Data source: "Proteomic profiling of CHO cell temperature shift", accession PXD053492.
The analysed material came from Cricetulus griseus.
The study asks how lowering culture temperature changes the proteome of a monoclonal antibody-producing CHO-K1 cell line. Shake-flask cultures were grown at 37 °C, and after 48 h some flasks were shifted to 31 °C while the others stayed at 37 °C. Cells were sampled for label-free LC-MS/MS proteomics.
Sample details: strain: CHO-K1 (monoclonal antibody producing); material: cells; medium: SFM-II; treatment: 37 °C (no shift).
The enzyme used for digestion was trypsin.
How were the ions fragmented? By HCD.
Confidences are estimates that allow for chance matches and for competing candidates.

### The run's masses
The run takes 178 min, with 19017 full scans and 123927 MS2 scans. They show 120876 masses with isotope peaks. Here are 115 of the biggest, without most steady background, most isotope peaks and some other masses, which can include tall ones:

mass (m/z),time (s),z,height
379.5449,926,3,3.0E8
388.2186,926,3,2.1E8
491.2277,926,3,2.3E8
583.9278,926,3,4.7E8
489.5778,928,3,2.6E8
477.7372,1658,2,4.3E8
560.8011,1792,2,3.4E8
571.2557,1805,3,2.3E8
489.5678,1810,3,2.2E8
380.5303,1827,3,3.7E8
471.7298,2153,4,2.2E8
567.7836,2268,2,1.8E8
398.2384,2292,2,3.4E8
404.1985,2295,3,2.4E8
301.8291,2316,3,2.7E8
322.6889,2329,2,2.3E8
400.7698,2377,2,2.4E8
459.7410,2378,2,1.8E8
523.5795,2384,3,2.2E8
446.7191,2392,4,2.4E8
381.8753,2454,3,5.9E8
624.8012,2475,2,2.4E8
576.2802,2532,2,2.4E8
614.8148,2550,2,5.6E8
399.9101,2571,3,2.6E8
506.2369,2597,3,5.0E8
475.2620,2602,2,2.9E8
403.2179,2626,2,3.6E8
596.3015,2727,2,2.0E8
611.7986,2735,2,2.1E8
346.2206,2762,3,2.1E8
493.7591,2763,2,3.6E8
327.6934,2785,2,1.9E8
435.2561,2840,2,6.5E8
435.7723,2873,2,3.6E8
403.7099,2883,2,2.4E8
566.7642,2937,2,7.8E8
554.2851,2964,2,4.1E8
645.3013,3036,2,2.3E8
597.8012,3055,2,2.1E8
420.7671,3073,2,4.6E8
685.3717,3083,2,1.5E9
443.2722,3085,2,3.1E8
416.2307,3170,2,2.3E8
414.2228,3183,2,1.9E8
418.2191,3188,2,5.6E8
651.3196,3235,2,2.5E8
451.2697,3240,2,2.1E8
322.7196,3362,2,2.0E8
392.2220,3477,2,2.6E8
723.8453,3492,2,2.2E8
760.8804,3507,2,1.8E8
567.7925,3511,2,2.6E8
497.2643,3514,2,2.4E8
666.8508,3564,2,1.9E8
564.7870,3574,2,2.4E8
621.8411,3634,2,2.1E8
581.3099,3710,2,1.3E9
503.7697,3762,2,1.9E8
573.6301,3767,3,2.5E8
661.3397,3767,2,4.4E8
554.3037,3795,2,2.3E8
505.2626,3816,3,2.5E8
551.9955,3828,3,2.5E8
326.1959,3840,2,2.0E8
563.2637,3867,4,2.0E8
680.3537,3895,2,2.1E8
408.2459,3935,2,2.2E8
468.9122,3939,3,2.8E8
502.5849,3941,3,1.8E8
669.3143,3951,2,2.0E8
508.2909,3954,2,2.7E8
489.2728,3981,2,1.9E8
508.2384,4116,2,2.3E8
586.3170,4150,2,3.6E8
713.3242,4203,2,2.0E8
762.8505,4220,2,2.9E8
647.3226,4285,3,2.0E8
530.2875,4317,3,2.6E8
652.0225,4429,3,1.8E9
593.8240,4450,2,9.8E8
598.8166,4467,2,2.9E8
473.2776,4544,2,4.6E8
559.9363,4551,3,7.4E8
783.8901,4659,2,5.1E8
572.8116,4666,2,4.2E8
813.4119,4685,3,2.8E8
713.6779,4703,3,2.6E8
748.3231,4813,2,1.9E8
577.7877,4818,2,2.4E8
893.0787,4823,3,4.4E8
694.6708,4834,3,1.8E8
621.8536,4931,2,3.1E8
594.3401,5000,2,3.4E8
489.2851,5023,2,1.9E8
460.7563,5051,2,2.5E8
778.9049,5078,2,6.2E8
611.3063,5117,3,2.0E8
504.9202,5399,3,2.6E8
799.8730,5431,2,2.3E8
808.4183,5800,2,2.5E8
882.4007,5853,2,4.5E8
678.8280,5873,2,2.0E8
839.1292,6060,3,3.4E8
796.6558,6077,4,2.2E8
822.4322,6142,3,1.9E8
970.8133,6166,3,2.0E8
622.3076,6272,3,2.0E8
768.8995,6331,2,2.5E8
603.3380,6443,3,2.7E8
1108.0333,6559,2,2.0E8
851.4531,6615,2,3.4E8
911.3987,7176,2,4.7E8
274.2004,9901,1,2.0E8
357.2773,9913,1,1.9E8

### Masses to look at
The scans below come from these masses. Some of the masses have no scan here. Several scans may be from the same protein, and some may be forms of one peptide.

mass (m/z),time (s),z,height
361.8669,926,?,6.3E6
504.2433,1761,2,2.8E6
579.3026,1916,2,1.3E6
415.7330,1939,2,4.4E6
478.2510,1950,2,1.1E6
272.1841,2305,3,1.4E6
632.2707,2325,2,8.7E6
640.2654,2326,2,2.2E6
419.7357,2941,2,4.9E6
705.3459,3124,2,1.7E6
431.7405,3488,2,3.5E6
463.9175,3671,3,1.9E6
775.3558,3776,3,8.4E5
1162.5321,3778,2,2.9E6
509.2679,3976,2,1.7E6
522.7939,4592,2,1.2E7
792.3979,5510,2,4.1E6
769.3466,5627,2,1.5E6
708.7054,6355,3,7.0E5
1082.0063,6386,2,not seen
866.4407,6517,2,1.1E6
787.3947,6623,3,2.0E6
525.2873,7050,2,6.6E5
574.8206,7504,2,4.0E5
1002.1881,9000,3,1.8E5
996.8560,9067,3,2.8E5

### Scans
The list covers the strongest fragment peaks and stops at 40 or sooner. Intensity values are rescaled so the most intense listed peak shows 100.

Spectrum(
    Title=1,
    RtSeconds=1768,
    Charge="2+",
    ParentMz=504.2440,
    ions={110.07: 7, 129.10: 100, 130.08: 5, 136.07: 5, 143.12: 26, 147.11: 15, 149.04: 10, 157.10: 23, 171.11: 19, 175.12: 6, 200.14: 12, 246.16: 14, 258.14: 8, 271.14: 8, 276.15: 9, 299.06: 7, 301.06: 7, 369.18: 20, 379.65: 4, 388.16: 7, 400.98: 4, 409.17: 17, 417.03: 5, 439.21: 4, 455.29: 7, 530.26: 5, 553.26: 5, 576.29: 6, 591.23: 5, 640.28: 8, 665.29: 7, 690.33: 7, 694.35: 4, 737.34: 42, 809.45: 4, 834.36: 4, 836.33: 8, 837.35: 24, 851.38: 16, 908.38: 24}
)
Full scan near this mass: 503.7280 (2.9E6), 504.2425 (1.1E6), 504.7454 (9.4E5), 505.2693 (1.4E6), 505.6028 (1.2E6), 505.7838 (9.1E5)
Candidates:
* GVNPSNYEK (confidence 99%)
Protein: ADP-ribosylhydrolase ARH1 (Adprh, A0A3L7HTA8)
Peak assignments: 129.10 is a2; 130.08 is y1-NH3; 136.07 is imm. Y; 147.11 is y1; 157.10 is b2; 258.14 is y2-H2O; 271.14 is b3; 276.15 is y2; 369.18 is y6++; 439.21 is y3; 553.26 is y4; 640.28 is y5; 737.34 is y6; 834.36 is y7-NH3; 851.38 is y7

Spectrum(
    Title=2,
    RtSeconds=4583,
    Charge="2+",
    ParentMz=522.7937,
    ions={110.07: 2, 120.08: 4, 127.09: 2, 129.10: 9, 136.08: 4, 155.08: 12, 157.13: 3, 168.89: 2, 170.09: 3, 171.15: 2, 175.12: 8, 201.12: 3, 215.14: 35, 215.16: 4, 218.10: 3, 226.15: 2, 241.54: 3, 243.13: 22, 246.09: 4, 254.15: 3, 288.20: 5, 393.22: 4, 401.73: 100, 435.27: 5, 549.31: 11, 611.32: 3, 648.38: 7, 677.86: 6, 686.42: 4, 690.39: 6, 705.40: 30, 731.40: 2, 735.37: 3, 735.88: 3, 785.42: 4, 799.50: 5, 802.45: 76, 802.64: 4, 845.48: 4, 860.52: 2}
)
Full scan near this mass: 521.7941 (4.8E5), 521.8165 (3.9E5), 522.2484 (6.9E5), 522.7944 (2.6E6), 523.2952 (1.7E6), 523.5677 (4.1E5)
Candidates:
* IEPGVNFLR (confidence 99%)
Protein: Lectin, mannose-binding 2 (Lman2, G3H177)
Peak assignments: 120.08 is imm. F; 127.09 is PG-CO internal; 155.08 is PG internal; 175.12 is y1; 215.14 is a2; 243.13 is b2; 254.15 is PGV internal; 288.20 is y2; 393.22 is y7-NH3++; 401.73 is y7++; 435.27 is y3; 549.31 is y4; 648.38 is y5; 705.40 is y6; 785.42 is y7-NH3; 802.45 is y7

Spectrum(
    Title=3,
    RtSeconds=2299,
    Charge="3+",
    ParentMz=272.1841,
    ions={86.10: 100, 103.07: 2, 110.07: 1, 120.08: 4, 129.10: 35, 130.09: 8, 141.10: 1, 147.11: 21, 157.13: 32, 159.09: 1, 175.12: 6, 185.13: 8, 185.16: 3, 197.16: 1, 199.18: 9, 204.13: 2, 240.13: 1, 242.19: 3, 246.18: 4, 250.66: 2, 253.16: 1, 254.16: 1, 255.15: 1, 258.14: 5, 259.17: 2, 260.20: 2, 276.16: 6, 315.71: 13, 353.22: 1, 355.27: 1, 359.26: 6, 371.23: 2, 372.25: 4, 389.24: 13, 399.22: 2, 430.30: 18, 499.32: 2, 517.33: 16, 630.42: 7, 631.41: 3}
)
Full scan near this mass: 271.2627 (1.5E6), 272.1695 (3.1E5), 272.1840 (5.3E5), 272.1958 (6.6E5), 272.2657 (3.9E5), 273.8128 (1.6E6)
Candidates:
* ALLKLEK (confidence 99%)
Protein: COP9 signalosome complex subunit 1 (Gps1, A0A9J7JXS8)
Peak assignments: 86.10 is imm. L/I; 129.10 is y1-H2O; 130.09 is y1-NH3; 147.11 is y1; 157.13 is a2; 185.13 is b2; 242.19 is LK internal; 250.66 is y4-NH3++; 258.14 is y2-H2O; 259.17 is y4++; 276.16 is y2; 315.71 is y5++; 355.27 is LLK internal; 371.23 is y3-H2O; 372.25 is y6++; 389.24 is y3; 517.33 is y4; 630.42 is y5

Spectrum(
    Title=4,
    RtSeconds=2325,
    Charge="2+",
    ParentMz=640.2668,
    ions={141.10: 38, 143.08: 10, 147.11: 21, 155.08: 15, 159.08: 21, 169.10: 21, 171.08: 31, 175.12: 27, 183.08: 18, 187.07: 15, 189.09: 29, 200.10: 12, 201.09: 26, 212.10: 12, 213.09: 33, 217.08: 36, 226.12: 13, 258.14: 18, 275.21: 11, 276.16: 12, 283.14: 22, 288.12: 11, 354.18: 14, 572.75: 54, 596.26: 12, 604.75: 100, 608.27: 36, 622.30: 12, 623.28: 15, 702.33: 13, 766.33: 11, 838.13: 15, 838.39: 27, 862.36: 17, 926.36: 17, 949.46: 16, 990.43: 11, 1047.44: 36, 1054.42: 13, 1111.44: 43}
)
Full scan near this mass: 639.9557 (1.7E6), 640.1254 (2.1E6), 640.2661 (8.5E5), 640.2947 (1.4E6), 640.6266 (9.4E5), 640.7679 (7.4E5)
Candidates:
* APGGAC(+57.02)M(+15.99)QNAMR (confidence 70%)
* APGGAC(+57.02)MQNAM(+15.99)R (confidence 25%)
Protein: ADP-ribosylhydrolase ARH1 (Adprh, A0A3L7HTA8)
Peak assignments for the first candidate: 141.10 is a2; 169.10 is b2; 175.12 is y1; 212.10 is PGG internal; 226.12 is b3; 283.14 is b4; 354.18 is b5; 572.75 is y11-CH4SO++; 604.75 is y11++; 608.27 is p-CH4SO++; 702.33 is y6-CH4SO; 766.33 is y6; 862.36 is y7-CH4SO; 926.36 is y7; 990.43 is y9-CH4SO; 1047.44 is y10-CH4SO; 1054.42 is y9; 1111.44 is y10

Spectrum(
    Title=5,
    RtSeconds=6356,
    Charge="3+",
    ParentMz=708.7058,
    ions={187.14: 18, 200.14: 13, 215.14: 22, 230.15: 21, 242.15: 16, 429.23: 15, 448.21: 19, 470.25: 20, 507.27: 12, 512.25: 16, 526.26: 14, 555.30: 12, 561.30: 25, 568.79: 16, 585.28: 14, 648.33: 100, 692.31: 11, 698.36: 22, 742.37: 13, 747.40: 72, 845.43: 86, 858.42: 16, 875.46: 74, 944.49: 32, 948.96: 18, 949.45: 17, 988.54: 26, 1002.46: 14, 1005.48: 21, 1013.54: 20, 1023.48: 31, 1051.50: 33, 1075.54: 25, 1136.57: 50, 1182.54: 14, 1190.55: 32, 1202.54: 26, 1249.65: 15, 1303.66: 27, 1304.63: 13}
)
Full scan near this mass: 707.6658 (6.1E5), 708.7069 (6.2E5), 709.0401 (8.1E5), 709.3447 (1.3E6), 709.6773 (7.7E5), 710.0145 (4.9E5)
Candidates:
* FPHPSQLDTLIQVSIESGR (confidence 90%)
Protein: ADP-ribosylhydrolase ARH1 (Adprh, A0A3L7HTA8)
Peak assignments: 187.14 is TL-CO internal; 215.14 is TL internal; 242.15 is QL internal; 429.23 is y8-H2O++; 448.21 is y4; 512.25 is b9++; 561.30 is y5; 568.79 is b10++; 648.33 is y6; 747.40 is y7; 858.42 is y8-NH3; 875.46 is y8; 988.54 is y9; 1005.48 is b9-H2O; 1023.48 is b9; 1136.57 is b10; 1249.65 is b11
Probably co-isolated: TKYDVDTLDMVFLDHWK/3 at m/z 709.34, with 230.15 is b2; 470.25 is y3; 585.28 is y4; 698.36 is y5; 845.43 is y6; 944.49 is y7; 1075.54 is y8

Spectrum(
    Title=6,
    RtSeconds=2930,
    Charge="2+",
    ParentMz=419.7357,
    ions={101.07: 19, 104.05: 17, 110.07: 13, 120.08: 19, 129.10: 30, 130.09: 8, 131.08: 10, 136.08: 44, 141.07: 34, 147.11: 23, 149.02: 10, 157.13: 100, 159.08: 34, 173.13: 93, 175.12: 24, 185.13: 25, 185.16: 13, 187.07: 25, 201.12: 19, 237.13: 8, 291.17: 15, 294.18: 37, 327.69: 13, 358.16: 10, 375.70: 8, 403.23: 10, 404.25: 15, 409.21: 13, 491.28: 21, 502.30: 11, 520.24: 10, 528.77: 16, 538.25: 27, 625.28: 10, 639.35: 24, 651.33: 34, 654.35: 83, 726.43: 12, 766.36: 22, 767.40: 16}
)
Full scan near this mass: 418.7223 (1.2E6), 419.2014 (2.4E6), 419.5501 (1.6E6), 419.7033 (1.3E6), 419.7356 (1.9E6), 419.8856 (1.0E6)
Candidates:
* ALYSLGSK (confidence 99%)
Protein: ADP-ribosylhydrolase ARH1 (Adprh, A0A3L7HTA8)
Peak assignments: 129.10 is y1-H2O; 130.09 is y1-NH3; 136.08 is imm. Y; 147.11 is y1; 157.13 is a2; 185.13 is b2; 291.17 is y3; 375.70 is y7-NH3++; 404.25 is y4; 491.28 is y5; 654.35 is y6

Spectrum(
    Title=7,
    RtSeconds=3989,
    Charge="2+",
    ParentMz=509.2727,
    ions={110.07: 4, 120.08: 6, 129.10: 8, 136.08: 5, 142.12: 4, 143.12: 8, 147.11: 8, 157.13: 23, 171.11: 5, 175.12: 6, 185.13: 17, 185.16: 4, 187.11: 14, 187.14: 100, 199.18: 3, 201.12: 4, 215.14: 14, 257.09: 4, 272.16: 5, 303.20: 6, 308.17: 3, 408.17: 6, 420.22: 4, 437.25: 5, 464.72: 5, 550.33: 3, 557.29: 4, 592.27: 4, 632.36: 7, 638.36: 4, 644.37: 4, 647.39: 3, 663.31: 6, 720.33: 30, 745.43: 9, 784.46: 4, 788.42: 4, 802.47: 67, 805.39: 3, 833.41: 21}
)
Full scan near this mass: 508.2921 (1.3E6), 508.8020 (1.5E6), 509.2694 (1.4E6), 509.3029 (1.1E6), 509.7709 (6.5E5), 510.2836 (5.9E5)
Candidates:
* ALLGAGDSWK (confidence 99%)
Protein: ADP-ribosylhydrolase ARH1 (Adprh, A0A3L7HTA8)
Peak assignments: 129.10 is y1-H2O; 147.11 is y1; 157.13 is a2; 185.13 is b2; 420.22 is y3; 592.27 is y5; 663.31 is y6; 720.33 is y7; 833.41 is y8

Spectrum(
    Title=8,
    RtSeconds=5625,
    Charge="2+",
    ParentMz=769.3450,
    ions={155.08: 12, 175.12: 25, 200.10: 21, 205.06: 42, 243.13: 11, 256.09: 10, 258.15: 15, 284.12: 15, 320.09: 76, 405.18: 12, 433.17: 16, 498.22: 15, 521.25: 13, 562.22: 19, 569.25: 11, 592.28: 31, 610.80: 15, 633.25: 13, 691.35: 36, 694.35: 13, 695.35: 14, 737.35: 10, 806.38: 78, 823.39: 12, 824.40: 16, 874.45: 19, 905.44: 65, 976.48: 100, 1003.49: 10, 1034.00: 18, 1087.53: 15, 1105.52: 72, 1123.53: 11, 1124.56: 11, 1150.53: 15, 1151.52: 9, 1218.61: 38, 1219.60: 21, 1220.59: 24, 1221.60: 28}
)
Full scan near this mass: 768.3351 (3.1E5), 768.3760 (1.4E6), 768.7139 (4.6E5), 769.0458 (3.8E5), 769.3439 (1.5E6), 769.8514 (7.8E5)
Candidates:
* M(+15.99)GDLEAVDVAQW(+31.99)R (confidence 90%)
Protein: ADP-ribosylhydrolase ARH1 (Adprh, A0A3L7HTA8)
Peak assignments: 175.12 is y1; 200.10 is AQ internal; 205.06 is b2; 243.13 is LE internal; 256.09 is b3-CH4SO; 320.09 is b3; 405.18 is a4; 433.17 is b4; 521.25 is y3; 562.22 is b5; 569.25 is b6-CH4SO; 592.28 is y4; 633.25 is b6; 691.35 is y5; 737.35 is p-CH4SO++; 806.38 is y6; 905.44 is y7; 976.48 is y8; 1105.52 is y9; 1218.61 is y10

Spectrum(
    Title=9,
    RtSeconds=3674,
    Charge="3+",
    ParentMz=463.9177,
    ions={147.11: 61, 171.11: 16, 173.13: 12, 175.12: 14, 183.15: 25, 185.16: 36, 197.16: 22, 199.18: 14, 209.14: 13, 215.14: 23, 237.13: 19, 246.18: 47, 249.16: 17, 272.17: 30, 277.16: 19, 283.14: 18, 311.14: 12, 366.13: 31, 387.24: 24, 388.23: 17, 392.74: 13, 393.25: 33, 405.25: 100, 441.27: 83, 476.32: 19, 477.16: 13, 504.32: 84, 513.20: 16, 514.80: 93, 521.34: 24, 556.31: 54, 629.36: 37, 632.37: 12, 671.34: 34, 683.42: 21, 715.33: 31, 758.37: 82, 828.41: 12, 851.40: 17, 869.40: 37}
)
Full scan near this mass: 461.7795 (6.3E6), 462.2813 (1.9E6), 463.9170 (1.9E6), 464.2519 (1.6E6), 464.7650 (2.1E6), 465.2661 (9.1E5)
Candidates:
* KYIVQSDYFVK (confidence 99%)
Protein: ADP-ribosylhydrolase ARH1 (Adprh, A0A3L7HTA8)
Peak assignments: 147.11 is y1; 246.18 is y2; 249.16 is YI-CO internal; 277.16 is YI internal; 283.14 is YF-CO internal; 311.14 is YF internal; 366.13 is SDY internal; 387.24 is b3-H2O; 388.23 is b3-NH3; 393.25 is y3; 405.25 is b3; 476.32 is a4; 504.32 is b4; 513.20 is SDYF internal; 556.31 is y4; 632.37 is b5; 671.34 is y5; 758.37 is y6; 869.40 is y7-NH3

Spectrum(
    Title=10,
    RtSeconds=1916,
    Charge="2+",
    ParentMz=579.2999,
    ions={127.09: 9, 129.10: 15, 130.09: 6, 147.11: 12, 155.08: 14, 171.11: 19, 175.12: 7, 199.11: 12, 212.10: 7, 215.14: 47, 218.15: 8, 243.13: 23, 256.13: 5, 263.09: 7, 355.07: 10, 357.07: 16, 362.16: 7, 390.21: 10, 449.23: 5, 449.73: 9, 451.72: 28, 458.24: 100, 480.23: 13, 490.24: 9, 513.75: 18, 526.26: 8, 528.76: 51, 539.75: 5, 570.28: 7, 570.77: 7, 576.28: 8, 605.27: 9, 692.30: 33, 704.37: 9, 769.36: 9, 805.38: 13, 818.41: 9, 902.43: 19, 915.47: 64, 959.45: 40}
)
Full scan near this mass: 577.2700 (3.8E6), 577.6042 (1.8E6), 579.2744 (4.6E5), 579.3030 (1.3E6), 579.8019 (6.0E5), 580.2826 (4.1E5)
Candidates:
* LEPNKADGWK (confidence 99%)
Protein: ADP-ribosylhydrolase ARH1 (Adprh, A0A3L7HTA8)
Peak assignments: 129.10 is y1-H2O; 130.09 is y1-NH3; 147.11 is y1; 212.10 is PN internal; 215.14 is a2; 243.13 is b2; 390.21 is y3; 449.23 is y8-H2O++; 449.73 is y8-NH3++; 458.24 is y8++; 513.75 is y9-H2O++; 526.26 is PNKAD internal; 576.28 is y5; 704.37 is y6; 818.41 is y7; 915.47 is y8
Probably co-isolated: TPGPLSDNNSR/2 at m/z 579.28, with 175.12 is y1; 199.11 is b2; 256.13 is b3; 490.24 is y4; 692.30 is y6; 805.38 is y7; 902.43 is y8; 959.45 is y9

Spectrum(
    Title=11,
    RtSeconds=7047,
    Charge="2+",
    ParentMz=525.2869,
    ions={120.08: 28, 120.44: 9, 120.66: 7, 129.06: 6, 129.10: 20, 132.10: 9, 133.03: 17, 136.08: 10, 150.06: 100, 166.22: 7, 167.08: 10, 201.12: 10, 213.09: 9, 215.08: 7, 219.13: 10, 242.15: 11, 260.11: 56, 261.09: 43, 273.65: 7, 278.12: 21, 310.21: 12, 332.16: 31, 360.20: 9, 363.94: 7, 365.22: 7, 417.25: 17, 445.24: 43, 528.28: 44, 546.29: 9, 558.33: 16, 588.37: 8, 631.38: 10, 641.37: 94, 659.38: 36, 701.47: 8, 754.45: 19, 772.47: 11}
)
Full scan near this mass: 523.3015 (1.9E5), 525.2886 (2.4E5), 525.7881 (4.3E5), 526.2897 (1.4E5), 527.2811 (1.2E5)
Candidates:
* LPAYLTIQM (confidence 99%)
Protein: Rho-associated protein kinase 1 (H671_2g6399, A0A061IHR2)
Peak assignments: 136.08 is imm. Y; 150.06 is y1; 242.15 is IQ internal; 260.11 is y2-H2O; 261.09 is y2-NH3; 278.12 is y2; 332.16 is PAY internal; 417.25 is a4; 445.24 is b4; 546.29 is PAYLT internal; 558.33 is b5; 631.38 is a6; 641.37 is b6-H2O; 659.38 is b6; 754.45 is b7-H2O; 772.47 is b7

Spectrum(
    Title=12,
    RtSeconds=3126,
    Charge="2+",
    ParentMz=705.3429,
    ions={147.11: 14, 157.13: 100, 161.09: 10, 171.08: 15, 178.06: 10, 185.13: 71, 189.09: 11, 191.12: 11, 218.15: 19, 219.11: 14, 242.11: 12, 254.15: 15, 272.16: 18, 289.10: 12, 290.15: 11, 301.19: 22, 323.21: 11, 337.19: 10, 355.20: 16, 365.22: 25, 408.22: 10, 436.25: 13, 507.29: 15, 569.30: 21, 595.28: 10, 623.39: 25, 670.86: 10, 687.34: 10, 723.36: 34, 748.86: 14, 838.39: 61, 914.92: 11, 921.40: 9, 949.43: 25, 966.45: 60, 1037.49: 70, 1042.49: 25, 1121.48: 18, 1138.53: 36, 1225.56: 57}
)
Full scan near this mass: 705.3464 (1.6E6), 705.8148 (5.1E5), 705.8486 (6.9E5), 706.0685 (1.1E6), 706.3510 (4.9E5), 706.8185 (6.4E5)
Candidates:
* ALSTAQDSEAAFAK (confidence 90%)
Protein: Telomeric repeat-binding factor 2 (Terf2, A0A9J7FJP0)
Peak assignments: 147.11 is y1; 157.13 is a2; 161.09 is ST-CO internal; 171.08 is ST-H2O internal; 185.13 is b2; 189.09 is ST internal; 191.12 is AF-CO internal; 218.15 is y2; 219.11 is AF internal; 254.15 is b3-H2O; 290.15 is AAF internal; 355.20 is b4-H2O; 365.22 is y3; 436.25 is y4; 507.29 is y5; 723.36 is y7; 838.39 is y8; 949.43 is y9-NH3; 966.45 is y9; 1037.49 is y10; 1138.53 is y11; 1225.56 is y12

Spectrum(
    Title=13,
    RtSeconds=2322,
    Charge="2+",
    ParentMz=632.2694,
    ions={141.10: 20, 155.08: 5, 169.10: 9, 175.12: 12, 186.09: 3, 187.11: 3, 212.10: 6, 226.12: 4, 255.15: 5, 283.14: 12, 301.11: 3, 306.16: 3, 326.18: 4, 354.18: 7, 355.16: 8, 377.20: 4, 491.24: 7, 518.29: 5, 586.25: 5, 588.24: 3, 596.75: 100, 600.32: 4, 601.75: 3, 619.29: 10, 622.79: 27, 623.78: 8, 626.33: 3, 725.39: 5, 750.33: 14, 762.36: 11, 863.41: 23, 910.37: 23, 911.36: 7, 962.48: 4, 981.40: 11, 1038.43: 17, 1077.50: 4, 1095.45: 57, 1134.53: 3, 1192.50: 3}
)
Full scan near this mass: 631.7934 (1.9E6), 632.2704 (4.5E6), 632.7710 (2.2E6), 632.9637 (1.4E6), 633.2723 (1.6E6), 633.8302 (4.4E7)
Candidates:
* APGGAC(+57.02)MQNAMR (confidence 99%)
Protein: ADP-ribosylhydrolase ARH1 (Adprh, A0A3L7HTA8)
Peak assignments: 141.10 is a2; 155.08 is PG internal; 169.10 is b2; 175.12 is y1; 212.10 is PGG internal; 226.12 is b3; 255.15 is a4; 283.14 is b4; 306.16 is y2; 326.18 is a5; 354.18 is b5; 377.20 is y3; 491.24 is y4; 588.24 is y11-NH3++; 596.75 is y11++; 619.29 is y5; 750.33 is y6; 910.37 is y7; 981.40 is y8; 1038.43 is y9; 1095.45 is y10; 1192.50 is y11
Probably co-isolated: QGDVTEDETIR/2 at m/z 631.79, with 186.09 is b2; 301.11 is b3; 518.29 is y4; 762.36 is y6; 863.41 is y7; 962.48 is y8; 1077.50 is y9; 1134.53 is y10

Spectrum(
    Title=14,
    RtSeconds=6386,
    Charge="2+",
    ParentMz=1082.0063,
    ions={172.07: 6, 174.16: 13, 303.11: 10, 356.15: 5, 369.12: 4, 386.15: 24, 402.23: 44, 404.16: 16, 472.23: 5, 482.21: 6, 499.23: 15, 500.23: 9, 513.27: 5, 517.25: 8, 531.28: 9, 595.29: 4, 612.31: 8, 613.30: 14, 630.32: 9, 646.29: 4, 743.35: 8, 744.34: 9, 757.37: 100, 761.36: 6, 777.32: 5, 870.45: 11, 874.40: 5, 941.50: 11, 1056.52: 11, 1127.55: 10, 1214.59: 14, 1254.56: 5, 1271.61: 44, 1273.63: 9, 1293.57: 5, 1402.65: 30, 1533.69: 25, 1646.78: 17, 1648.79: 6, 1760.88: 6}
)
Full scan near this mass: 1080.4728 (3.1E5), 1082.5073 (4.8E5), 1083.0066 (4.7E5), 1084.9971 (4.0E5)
Candidates:
* NGMTILMMGSADALPEEPSAK (confidence 99%)
Protein: Rho-associated protein kinase 1 (H671_2g6399, A0A061IHR2)
Peak assignments: 172.07 is b2; 303.11 is b3; 356.15 is PEE internal; 386.15 is b4-H2O; 402.23 is y4; 404.16 is b4; 499.23 is b5-H2O; 500.23 is b5-NH3; 513.27 is y5-H2O; 517.25 is b5; 531.28 is y5; 612.31 is b6-H2O; 613.30 is b6-NH3; 630.32 is b6; 743.35 is b7-H2O; 744.34 is b7-NH3; 757.37 is y7; 761.36 is b7; 870.45 is y8; 874.40 is b8-H2O; 941.50 is y9; 1056.52 is y10; 1127.55 is y11; 1214.59 is y12; 1254.56 is y13-NH3; 1271.61 is y13; 1293.57 is b13; 1402.65 is y14; 1533.69 is y15; 1646.78 is y16

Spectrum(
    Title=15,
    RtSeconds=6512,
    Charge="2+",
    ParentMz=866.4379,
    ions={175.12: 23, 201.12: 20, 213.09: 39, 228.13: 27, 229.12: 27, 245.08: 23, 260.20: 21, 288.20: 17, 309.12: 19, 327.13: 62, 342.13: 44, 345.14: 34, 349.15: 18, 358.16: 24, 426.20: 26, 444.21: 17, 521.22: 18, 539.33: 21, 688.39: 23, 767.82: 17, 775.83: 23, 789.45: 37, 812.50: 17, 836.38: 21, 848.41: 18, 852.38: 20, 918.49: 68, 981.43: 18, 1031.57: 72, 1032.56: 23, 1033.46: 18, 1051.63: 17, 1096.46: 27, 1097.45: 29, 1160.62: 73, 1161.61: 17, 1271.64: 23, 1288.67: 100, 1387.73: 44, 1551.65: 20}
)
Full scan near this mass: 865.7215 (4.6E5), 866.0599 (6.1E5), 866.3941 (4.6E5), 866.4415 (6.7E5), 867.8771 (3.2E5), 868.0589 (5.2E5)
Candidates:
* ESQVQELETSLAELR (confidence 99%)
Protein: Golgin subfamily A member 2 isoform X2 (Golga2, A0A9J7G9E8)
Peak assignments: 175.12 is y1; 201.12 is SL internal; 228.13 is QV internal; 288.20 is y2; 327.13 is b3-H2O; 345.14 is b3; 426.20 is b4-H2O; 444.21 is b4; 688.39 is y6; 789.45 is y7; 918.49 is y8; 1031.57 is y9; 1160.62 is y10; 1271.64 is y11-NH3; 1288.67 is y11; 1387.73 is y12

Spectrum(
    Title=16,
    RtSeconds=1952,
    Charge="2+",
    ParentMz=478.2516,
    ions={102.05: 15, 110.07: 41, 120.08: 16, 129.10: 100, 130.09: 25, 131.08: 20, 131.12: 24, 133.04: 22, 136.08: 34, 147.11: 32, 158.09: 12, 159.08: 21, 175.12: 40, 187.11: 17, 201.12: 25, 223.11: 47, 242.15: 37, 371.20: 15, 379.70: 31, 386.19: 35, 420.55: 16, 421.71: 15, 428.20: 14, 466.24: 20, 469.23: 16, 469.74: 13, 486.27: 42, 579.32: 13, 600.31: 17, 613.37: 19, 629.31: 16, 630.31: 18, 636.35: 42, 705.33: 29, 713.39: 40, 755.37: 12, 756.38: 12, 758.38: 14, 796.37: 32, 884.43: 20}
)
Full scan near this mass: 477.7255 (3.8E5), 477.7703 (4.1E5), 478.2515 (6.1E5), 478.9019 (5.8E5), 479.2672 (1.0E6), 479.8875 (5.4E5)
Candidates:
* FKSFEAAR (confidence 55%)
* something unlisted (confidence 45%)
Peak assignments: 102.05 is imm. E; 120.08 is imm. F; 158.09 is y1-NH3; 175.12 is y1; 469.74 is p-NH3++
Probably co-isolated: GTC(+57.02)GIQYR/2 at m/z 477.72, with 159.08 is b2; 466.24 is y3; 579.32 is y4; 636.35 is y5; 796.37 is y6

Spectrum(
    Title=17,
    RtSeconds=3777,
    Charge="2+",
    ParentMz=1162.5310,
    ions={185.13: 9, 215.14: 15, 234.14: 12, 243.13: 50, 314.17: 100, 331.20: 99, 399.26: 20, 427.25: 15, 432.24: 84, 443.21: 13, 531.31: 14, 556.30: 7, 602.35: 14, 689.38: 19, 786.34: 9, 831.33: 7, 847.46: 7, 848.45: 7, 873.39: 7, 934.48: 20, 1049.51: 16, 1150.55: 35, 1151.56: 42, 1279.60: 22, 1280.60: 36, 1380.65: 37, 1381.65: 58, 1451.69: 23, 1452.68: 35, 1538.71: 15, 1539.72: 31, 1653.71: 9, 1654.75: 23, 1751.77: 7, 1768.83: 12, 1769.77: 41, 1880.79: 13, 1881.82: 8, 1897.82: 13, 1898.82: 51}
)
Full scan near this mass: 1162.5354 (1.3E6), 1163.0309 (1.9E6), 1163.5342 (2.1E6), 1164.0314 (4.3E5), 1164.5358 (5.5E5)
Candidates:
* LEAIEDDSATETDSSASAVTPSK (confidence 99%)
Protein: Rho-associated protein kinase 1 (H671_2g6399, A0A061IHR2)
Peak assignments: 185.13 is AI internal; 215.14 is a2; 234.14 is y2; 243.13 is b2; 314.17 is b3; 331.20 is y3; 399.26 is a4; 427.25 is b4; 432.24 is y4; 443.21 is EAIE internal; 531.31 is y5; 556.30 is b5; 602.35 is y6; 689.38 is y7; 786.34 is b7; 847.46 is y9; 873.39 is b8; 934.48 is y10; 1049.51 is y11; 1150.55 is y12; 1151.56 is y12 isotope; 1279.60 is y13; 1380.65 is y14; 1381.65 is y14 isotope; 1451.69 is y15; 1452.68 is y15 isotope; 1538.71 is y16; 1880.79 is y19-NH3; 1897.82 is y19

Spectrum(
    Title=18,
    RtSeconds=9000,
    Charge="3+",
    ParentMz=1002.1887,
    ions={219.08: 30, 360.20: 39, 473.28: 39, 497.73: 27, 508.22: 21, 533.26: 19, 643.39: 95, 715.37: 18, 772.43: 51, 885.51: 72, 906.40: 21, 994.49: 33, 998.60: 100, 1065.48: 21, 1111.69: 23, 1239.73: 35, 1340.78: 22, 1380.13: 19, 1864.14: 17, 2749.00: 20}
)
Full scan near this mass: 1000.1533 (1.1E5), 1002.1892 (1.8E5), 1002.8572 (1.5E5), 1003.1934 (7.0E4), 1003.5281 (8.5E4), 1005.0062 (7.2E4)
Candidates:
* M(+15.99)AAAFNTTVAALEDELTQLILEGLINAR (confidence 90%)
Protein: COP9 signalosome complex subunit 1 (Gps1, A0A9J7JXS8)
Peak assignments: 219.08 is b2; 360.20 is y3; 473.28 is y4; 508.22 is b5; 643.39 is y6; 772.43 is y7; 885.51 is y8; 906.40 is b9-NH3; 998.60 is y9; 1111.69 is y10; 1239.73 is y11; 1340.78 is y12

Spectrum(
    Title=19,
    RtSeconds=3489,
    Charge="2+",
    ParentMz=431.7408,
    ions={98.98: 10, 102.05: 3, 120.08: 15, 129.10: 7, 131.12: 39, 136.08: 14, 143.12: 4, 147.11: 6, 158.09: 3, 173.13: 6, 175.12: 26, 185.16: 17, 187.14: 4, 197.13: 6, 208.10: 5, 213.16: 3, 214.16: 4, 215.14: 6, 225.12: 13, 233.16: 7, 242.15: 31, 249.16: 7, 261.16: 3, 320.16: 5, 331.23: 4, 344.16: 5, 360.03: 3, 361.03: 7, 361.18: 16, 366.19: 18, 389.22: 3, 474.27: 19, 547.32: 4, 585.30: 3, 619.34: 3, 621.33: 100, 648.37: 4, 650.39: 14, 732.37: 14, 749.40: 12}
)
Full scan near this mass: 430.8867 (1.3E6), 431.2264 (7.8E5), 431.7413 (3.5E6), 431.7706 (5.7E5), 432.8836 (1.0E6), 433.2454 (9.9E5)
Candidates:
* LQFIADR (confidence 99%)
Protein: COP9 signalosome complex subunit 1 (Gps1, A0A9J7JXS8)
Peak assignments: 120.08 is imm. F; 158.09 is y1-NH3; 175.12 is y1; 214.16 is a2; 225.12 is b2-NH3; 233.16 is FI-CO internal; 242.15 is b2; 261.16 is FI internal; 344.16 is y3-NH3; 361.18 is y3; 366.19 is y6-H2O++; 389.22 is b3; 474.27 is y4; 621.33 is y5; 732.37 is y6-NH3; 749.40 is y6

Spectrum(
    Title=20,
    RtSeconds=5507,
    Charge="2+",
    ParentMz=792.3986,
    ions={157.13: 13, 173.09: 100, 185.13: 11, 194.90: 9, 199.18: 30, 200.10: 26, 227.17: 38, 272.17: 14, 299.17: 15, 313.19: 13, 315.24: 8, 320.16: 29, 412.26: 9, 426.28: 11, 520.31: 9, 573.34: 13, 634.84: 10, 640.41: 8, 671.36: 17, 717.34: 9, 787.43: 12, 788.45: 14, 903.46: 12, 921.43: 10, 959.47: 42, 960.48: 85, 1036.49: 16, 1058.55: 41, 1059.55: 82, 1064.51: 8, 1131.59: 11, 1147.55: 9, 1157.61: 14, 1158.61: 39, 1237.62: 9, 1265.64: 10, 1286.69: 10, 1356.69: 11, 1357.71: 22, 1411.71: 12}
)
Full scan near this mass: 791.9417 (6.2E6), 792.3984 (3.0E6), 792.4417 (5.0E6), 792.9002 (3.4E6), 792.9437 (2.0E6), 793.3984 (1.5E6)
Candidates:
* ALYSLGSKEDTVFGP (confidence 90%)
Protein: ADP-ribosylhydrolase ARH1 (Adprh, A0A3L7HTA8)
Peak assignments: 157.13 is a2; 173.09 is y2; 185.13 is b2; 320.16 is y3; 1036.49 is y10; 1411.71 is b13
Probably co-isolated: ILAQVVGDVDTSLPR/2 at m/z 791.94, with 227.17 is b2; 272.17 is y2; 573.34 is y5; 787.43 is y7; 959.47 is y9; 1058.55 is y10; 1157.61 is y11

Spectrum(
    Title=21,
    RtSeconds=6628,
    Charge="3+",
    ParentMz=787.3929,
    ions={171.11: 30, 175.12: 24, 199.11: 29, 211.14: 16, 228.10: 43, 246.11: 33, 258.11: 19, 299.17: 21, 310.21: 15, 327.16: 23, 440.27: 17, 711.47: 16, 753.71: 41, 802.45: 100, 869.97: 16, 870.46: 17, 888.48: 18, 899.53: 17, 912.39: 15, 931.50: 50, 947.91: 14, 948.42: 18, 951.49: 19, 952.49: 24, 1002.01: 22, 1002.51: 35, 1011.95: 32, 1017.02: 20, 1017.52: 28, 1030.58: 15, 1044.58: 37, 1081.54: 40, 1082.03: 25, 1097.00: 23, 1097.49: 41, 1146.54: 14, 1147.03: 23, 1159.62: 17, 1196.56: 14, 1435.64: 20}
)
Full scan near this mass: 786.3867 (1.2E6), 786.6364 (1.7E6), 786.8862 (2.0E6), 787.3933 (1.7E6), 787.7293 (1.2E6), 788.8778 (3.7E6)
Candidates:
* TPEEESIDWTKIEPGVNFLR (confidence 90%)
Protein: Lectin, mannose-binding 2 (Lman2, G3H177)
Peak assignments: 171.11 is a2; 175.12 is y1; 199.11 is b2; 753.71 is y19+++; 802.45 is y7; 931.50 is y8; 952.49 is y16++; 1017.02 is y17++; 1017.52 is y17++ isotope; 1044.58 is y9; 1081.54 is y18++

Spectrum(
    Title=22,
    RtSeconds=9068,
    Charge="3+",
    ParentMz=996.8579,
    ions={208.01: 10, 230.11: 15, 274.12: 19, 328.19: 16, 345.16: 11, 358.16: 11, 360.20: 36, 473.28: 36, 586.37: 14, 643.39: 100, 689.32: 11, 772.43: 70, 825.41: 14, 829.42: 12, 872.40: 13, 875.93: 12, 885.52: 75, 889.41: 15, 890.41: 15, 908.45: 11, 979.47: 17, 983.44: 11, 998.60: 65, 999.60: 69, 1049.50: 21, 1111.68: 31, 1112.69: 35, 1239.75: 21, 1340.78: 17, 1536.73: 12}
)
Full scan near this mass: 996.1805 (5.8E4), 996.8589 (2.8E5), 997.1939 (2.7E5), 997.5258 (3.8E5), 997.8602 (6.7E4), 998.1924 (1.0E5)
Relative to scan 18, the neutral mass is about 15.99 Da lighter. Recurring here: scan 18's y4, y6, y7, y8, y9, y10, y11 and y12.
Candidates:
* MAAAFNTTVAALEDELTQLILEGLINAR (confidence 90%)
Protein: COP9 signalosome complex subunit 1 (Gps1, A0A9J7JXS8)
Peak assignments: 230.11 is TQ internal; 274.12 is b3; 345.16 is b4; 358.16 is LED internal; 360.20 is y3; 473.28 is y4; 586.37 is y5; 643.39 is y6; 772.43 is y7; 885.52 is y8; 889.41 is b9-H2O; 890.41 is b9-NH3; 998.60 is y9; 999.60 is y9 isotope; 1049.50 is b11; 1111.68 is y10; 1112.69 is y10 isotope; 1239.75 is y11; 1340.78 is y12

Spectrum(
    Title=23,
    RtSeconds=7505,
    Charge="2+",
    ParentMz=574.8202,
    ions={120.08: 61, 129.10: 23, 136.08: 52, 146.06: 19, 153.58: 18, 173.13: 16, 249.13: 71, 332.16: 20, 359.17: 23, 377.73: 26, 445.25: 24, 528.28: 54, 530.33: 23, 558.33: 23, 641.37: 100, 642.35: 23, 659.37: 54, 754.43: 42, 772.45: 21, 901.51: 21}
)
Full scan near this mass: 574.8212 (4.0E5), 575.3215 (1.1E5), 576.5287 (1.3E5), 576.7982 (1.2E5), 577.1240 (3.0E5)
Compared with scan 11, this peptide measures about 99.07 Da heavier. Shared peaks include that scan's b4, b5, b6 and b7. Moved by the same mass: scan 11's y1 to 249.13 (y2 here).
Candidates:
* LPAYLTIQMV (confidence 99%)
Protein: Rho-associated protein kinase 1 (H671_2g6399, A0A061IHR2)
Peak assignments: 136.08 is imm. Y; 249.13 is y2; 332.16 is PAY internal; 359.17 is y3-H2O; 445.25 is b4; 530.33 is a5; 558.33 is b5; 641.37 is b6-H2O; 659.37 is b6; 772.45 is b7

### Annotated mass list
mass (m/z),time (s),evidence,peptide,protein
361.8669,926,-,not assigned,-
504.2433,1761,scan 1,GVNPSNYEK,Adprh
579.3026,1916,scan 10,LEPNKADGWK,Adprh
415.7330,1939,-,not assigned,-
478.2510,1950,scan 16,FKSFEAAR (uncertain),-
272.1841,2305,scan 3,ALLKLEK,Gps1
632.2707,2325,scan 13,APGGAC(+57.02)MQNAMR,Adprh
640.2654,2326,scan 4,APGGAC(+57.02)M(+15.99)QNAMR (site uncertain),Adprh
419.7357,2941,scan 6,ALYSLGSK,Adprh
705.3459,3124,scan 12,ALSTAQDSEAAFAK,Terf2
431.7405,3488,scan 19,LQFIADR,Gps1
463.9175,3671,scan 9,KYIVQSDYFVK,Adprh
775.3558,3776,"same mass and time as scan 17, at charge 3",LEAIEDDSATETDSSASAVTPSK,Rho-associated protein kinase 1 (A0A061IHR2)
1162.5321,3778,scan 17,LEAIEDDSATETDSSASAVTPSK,Rho-associated protein kinase 1 (A0A061IHR2)
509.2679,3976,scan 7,ALLGAGDSWK,Adprh
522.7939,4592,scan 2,IEPGVNFLR,Lman2
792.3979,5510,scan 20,ALYSLGSKEDTVFGP,Adprh
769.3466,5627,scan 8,M(+15.99)GDLEAVDVAQW(+31.99)R,Adprh
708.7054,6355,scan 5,FPHPSQLDTLIQVSIESGR,Adprh
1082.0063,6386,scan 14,NGMTILMMGSADALPEEPSAK,Rho-associated protein kinase 1 (A0A061IHR2)
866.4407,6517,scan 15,ESQVQELETSLAELR,Golga2
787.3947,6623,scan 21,TPEEESIDWTKIEPGVNFLR,Lman2
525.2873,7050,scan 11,LPAYLTIQM,Rho-associated protein kinase 1 (A0A061IHR2)
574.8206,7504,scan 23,LPAYLTIQMV,Rho-associated protein kinase 1 (A0A061IHR2)
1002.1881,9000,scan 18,M(+15.99)AAAFNTTVAALEDELTQLILEGLINAR,Gps1
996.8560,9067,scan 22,MAAAFNTTVAALEDELTQLILEGLINAR,Gps1

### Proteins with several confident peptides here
- Scans 1, 4, 5, 6, 7, 8, 9, 10, 13 and 20: 9 peptides of ADP-ribosylhydrolase ARH1 (Adprh, A0A3L7HTA8). These scans cover residues 45-57, 103-124, 147-165, 209-219, 286-295, 327-335 and 348-362 of its 362 residues.
- Scans 2 and 21: 2 peptides of Lectin, mannose-binding 2 (Lman2, G3H177). These scans cover residues 281-300 of its 356 residues.
- Scans 3, 18, 19 and 22: 3 peptides of COP9 signalosome complex subunit 1 (Gps1, A0A9J7JXS8). These scans cover residues 99-105, 177-183 and 428-455 of its 530 residues.
- Scans 11, 14, 17 and 23: 4 peptides of Rho-associated protein kinase 1 (H671_2g6399, A0A061IHR2). These scans cover residues 1470-1490, 1620-1642 and 1724-1733 of its 1898 residues.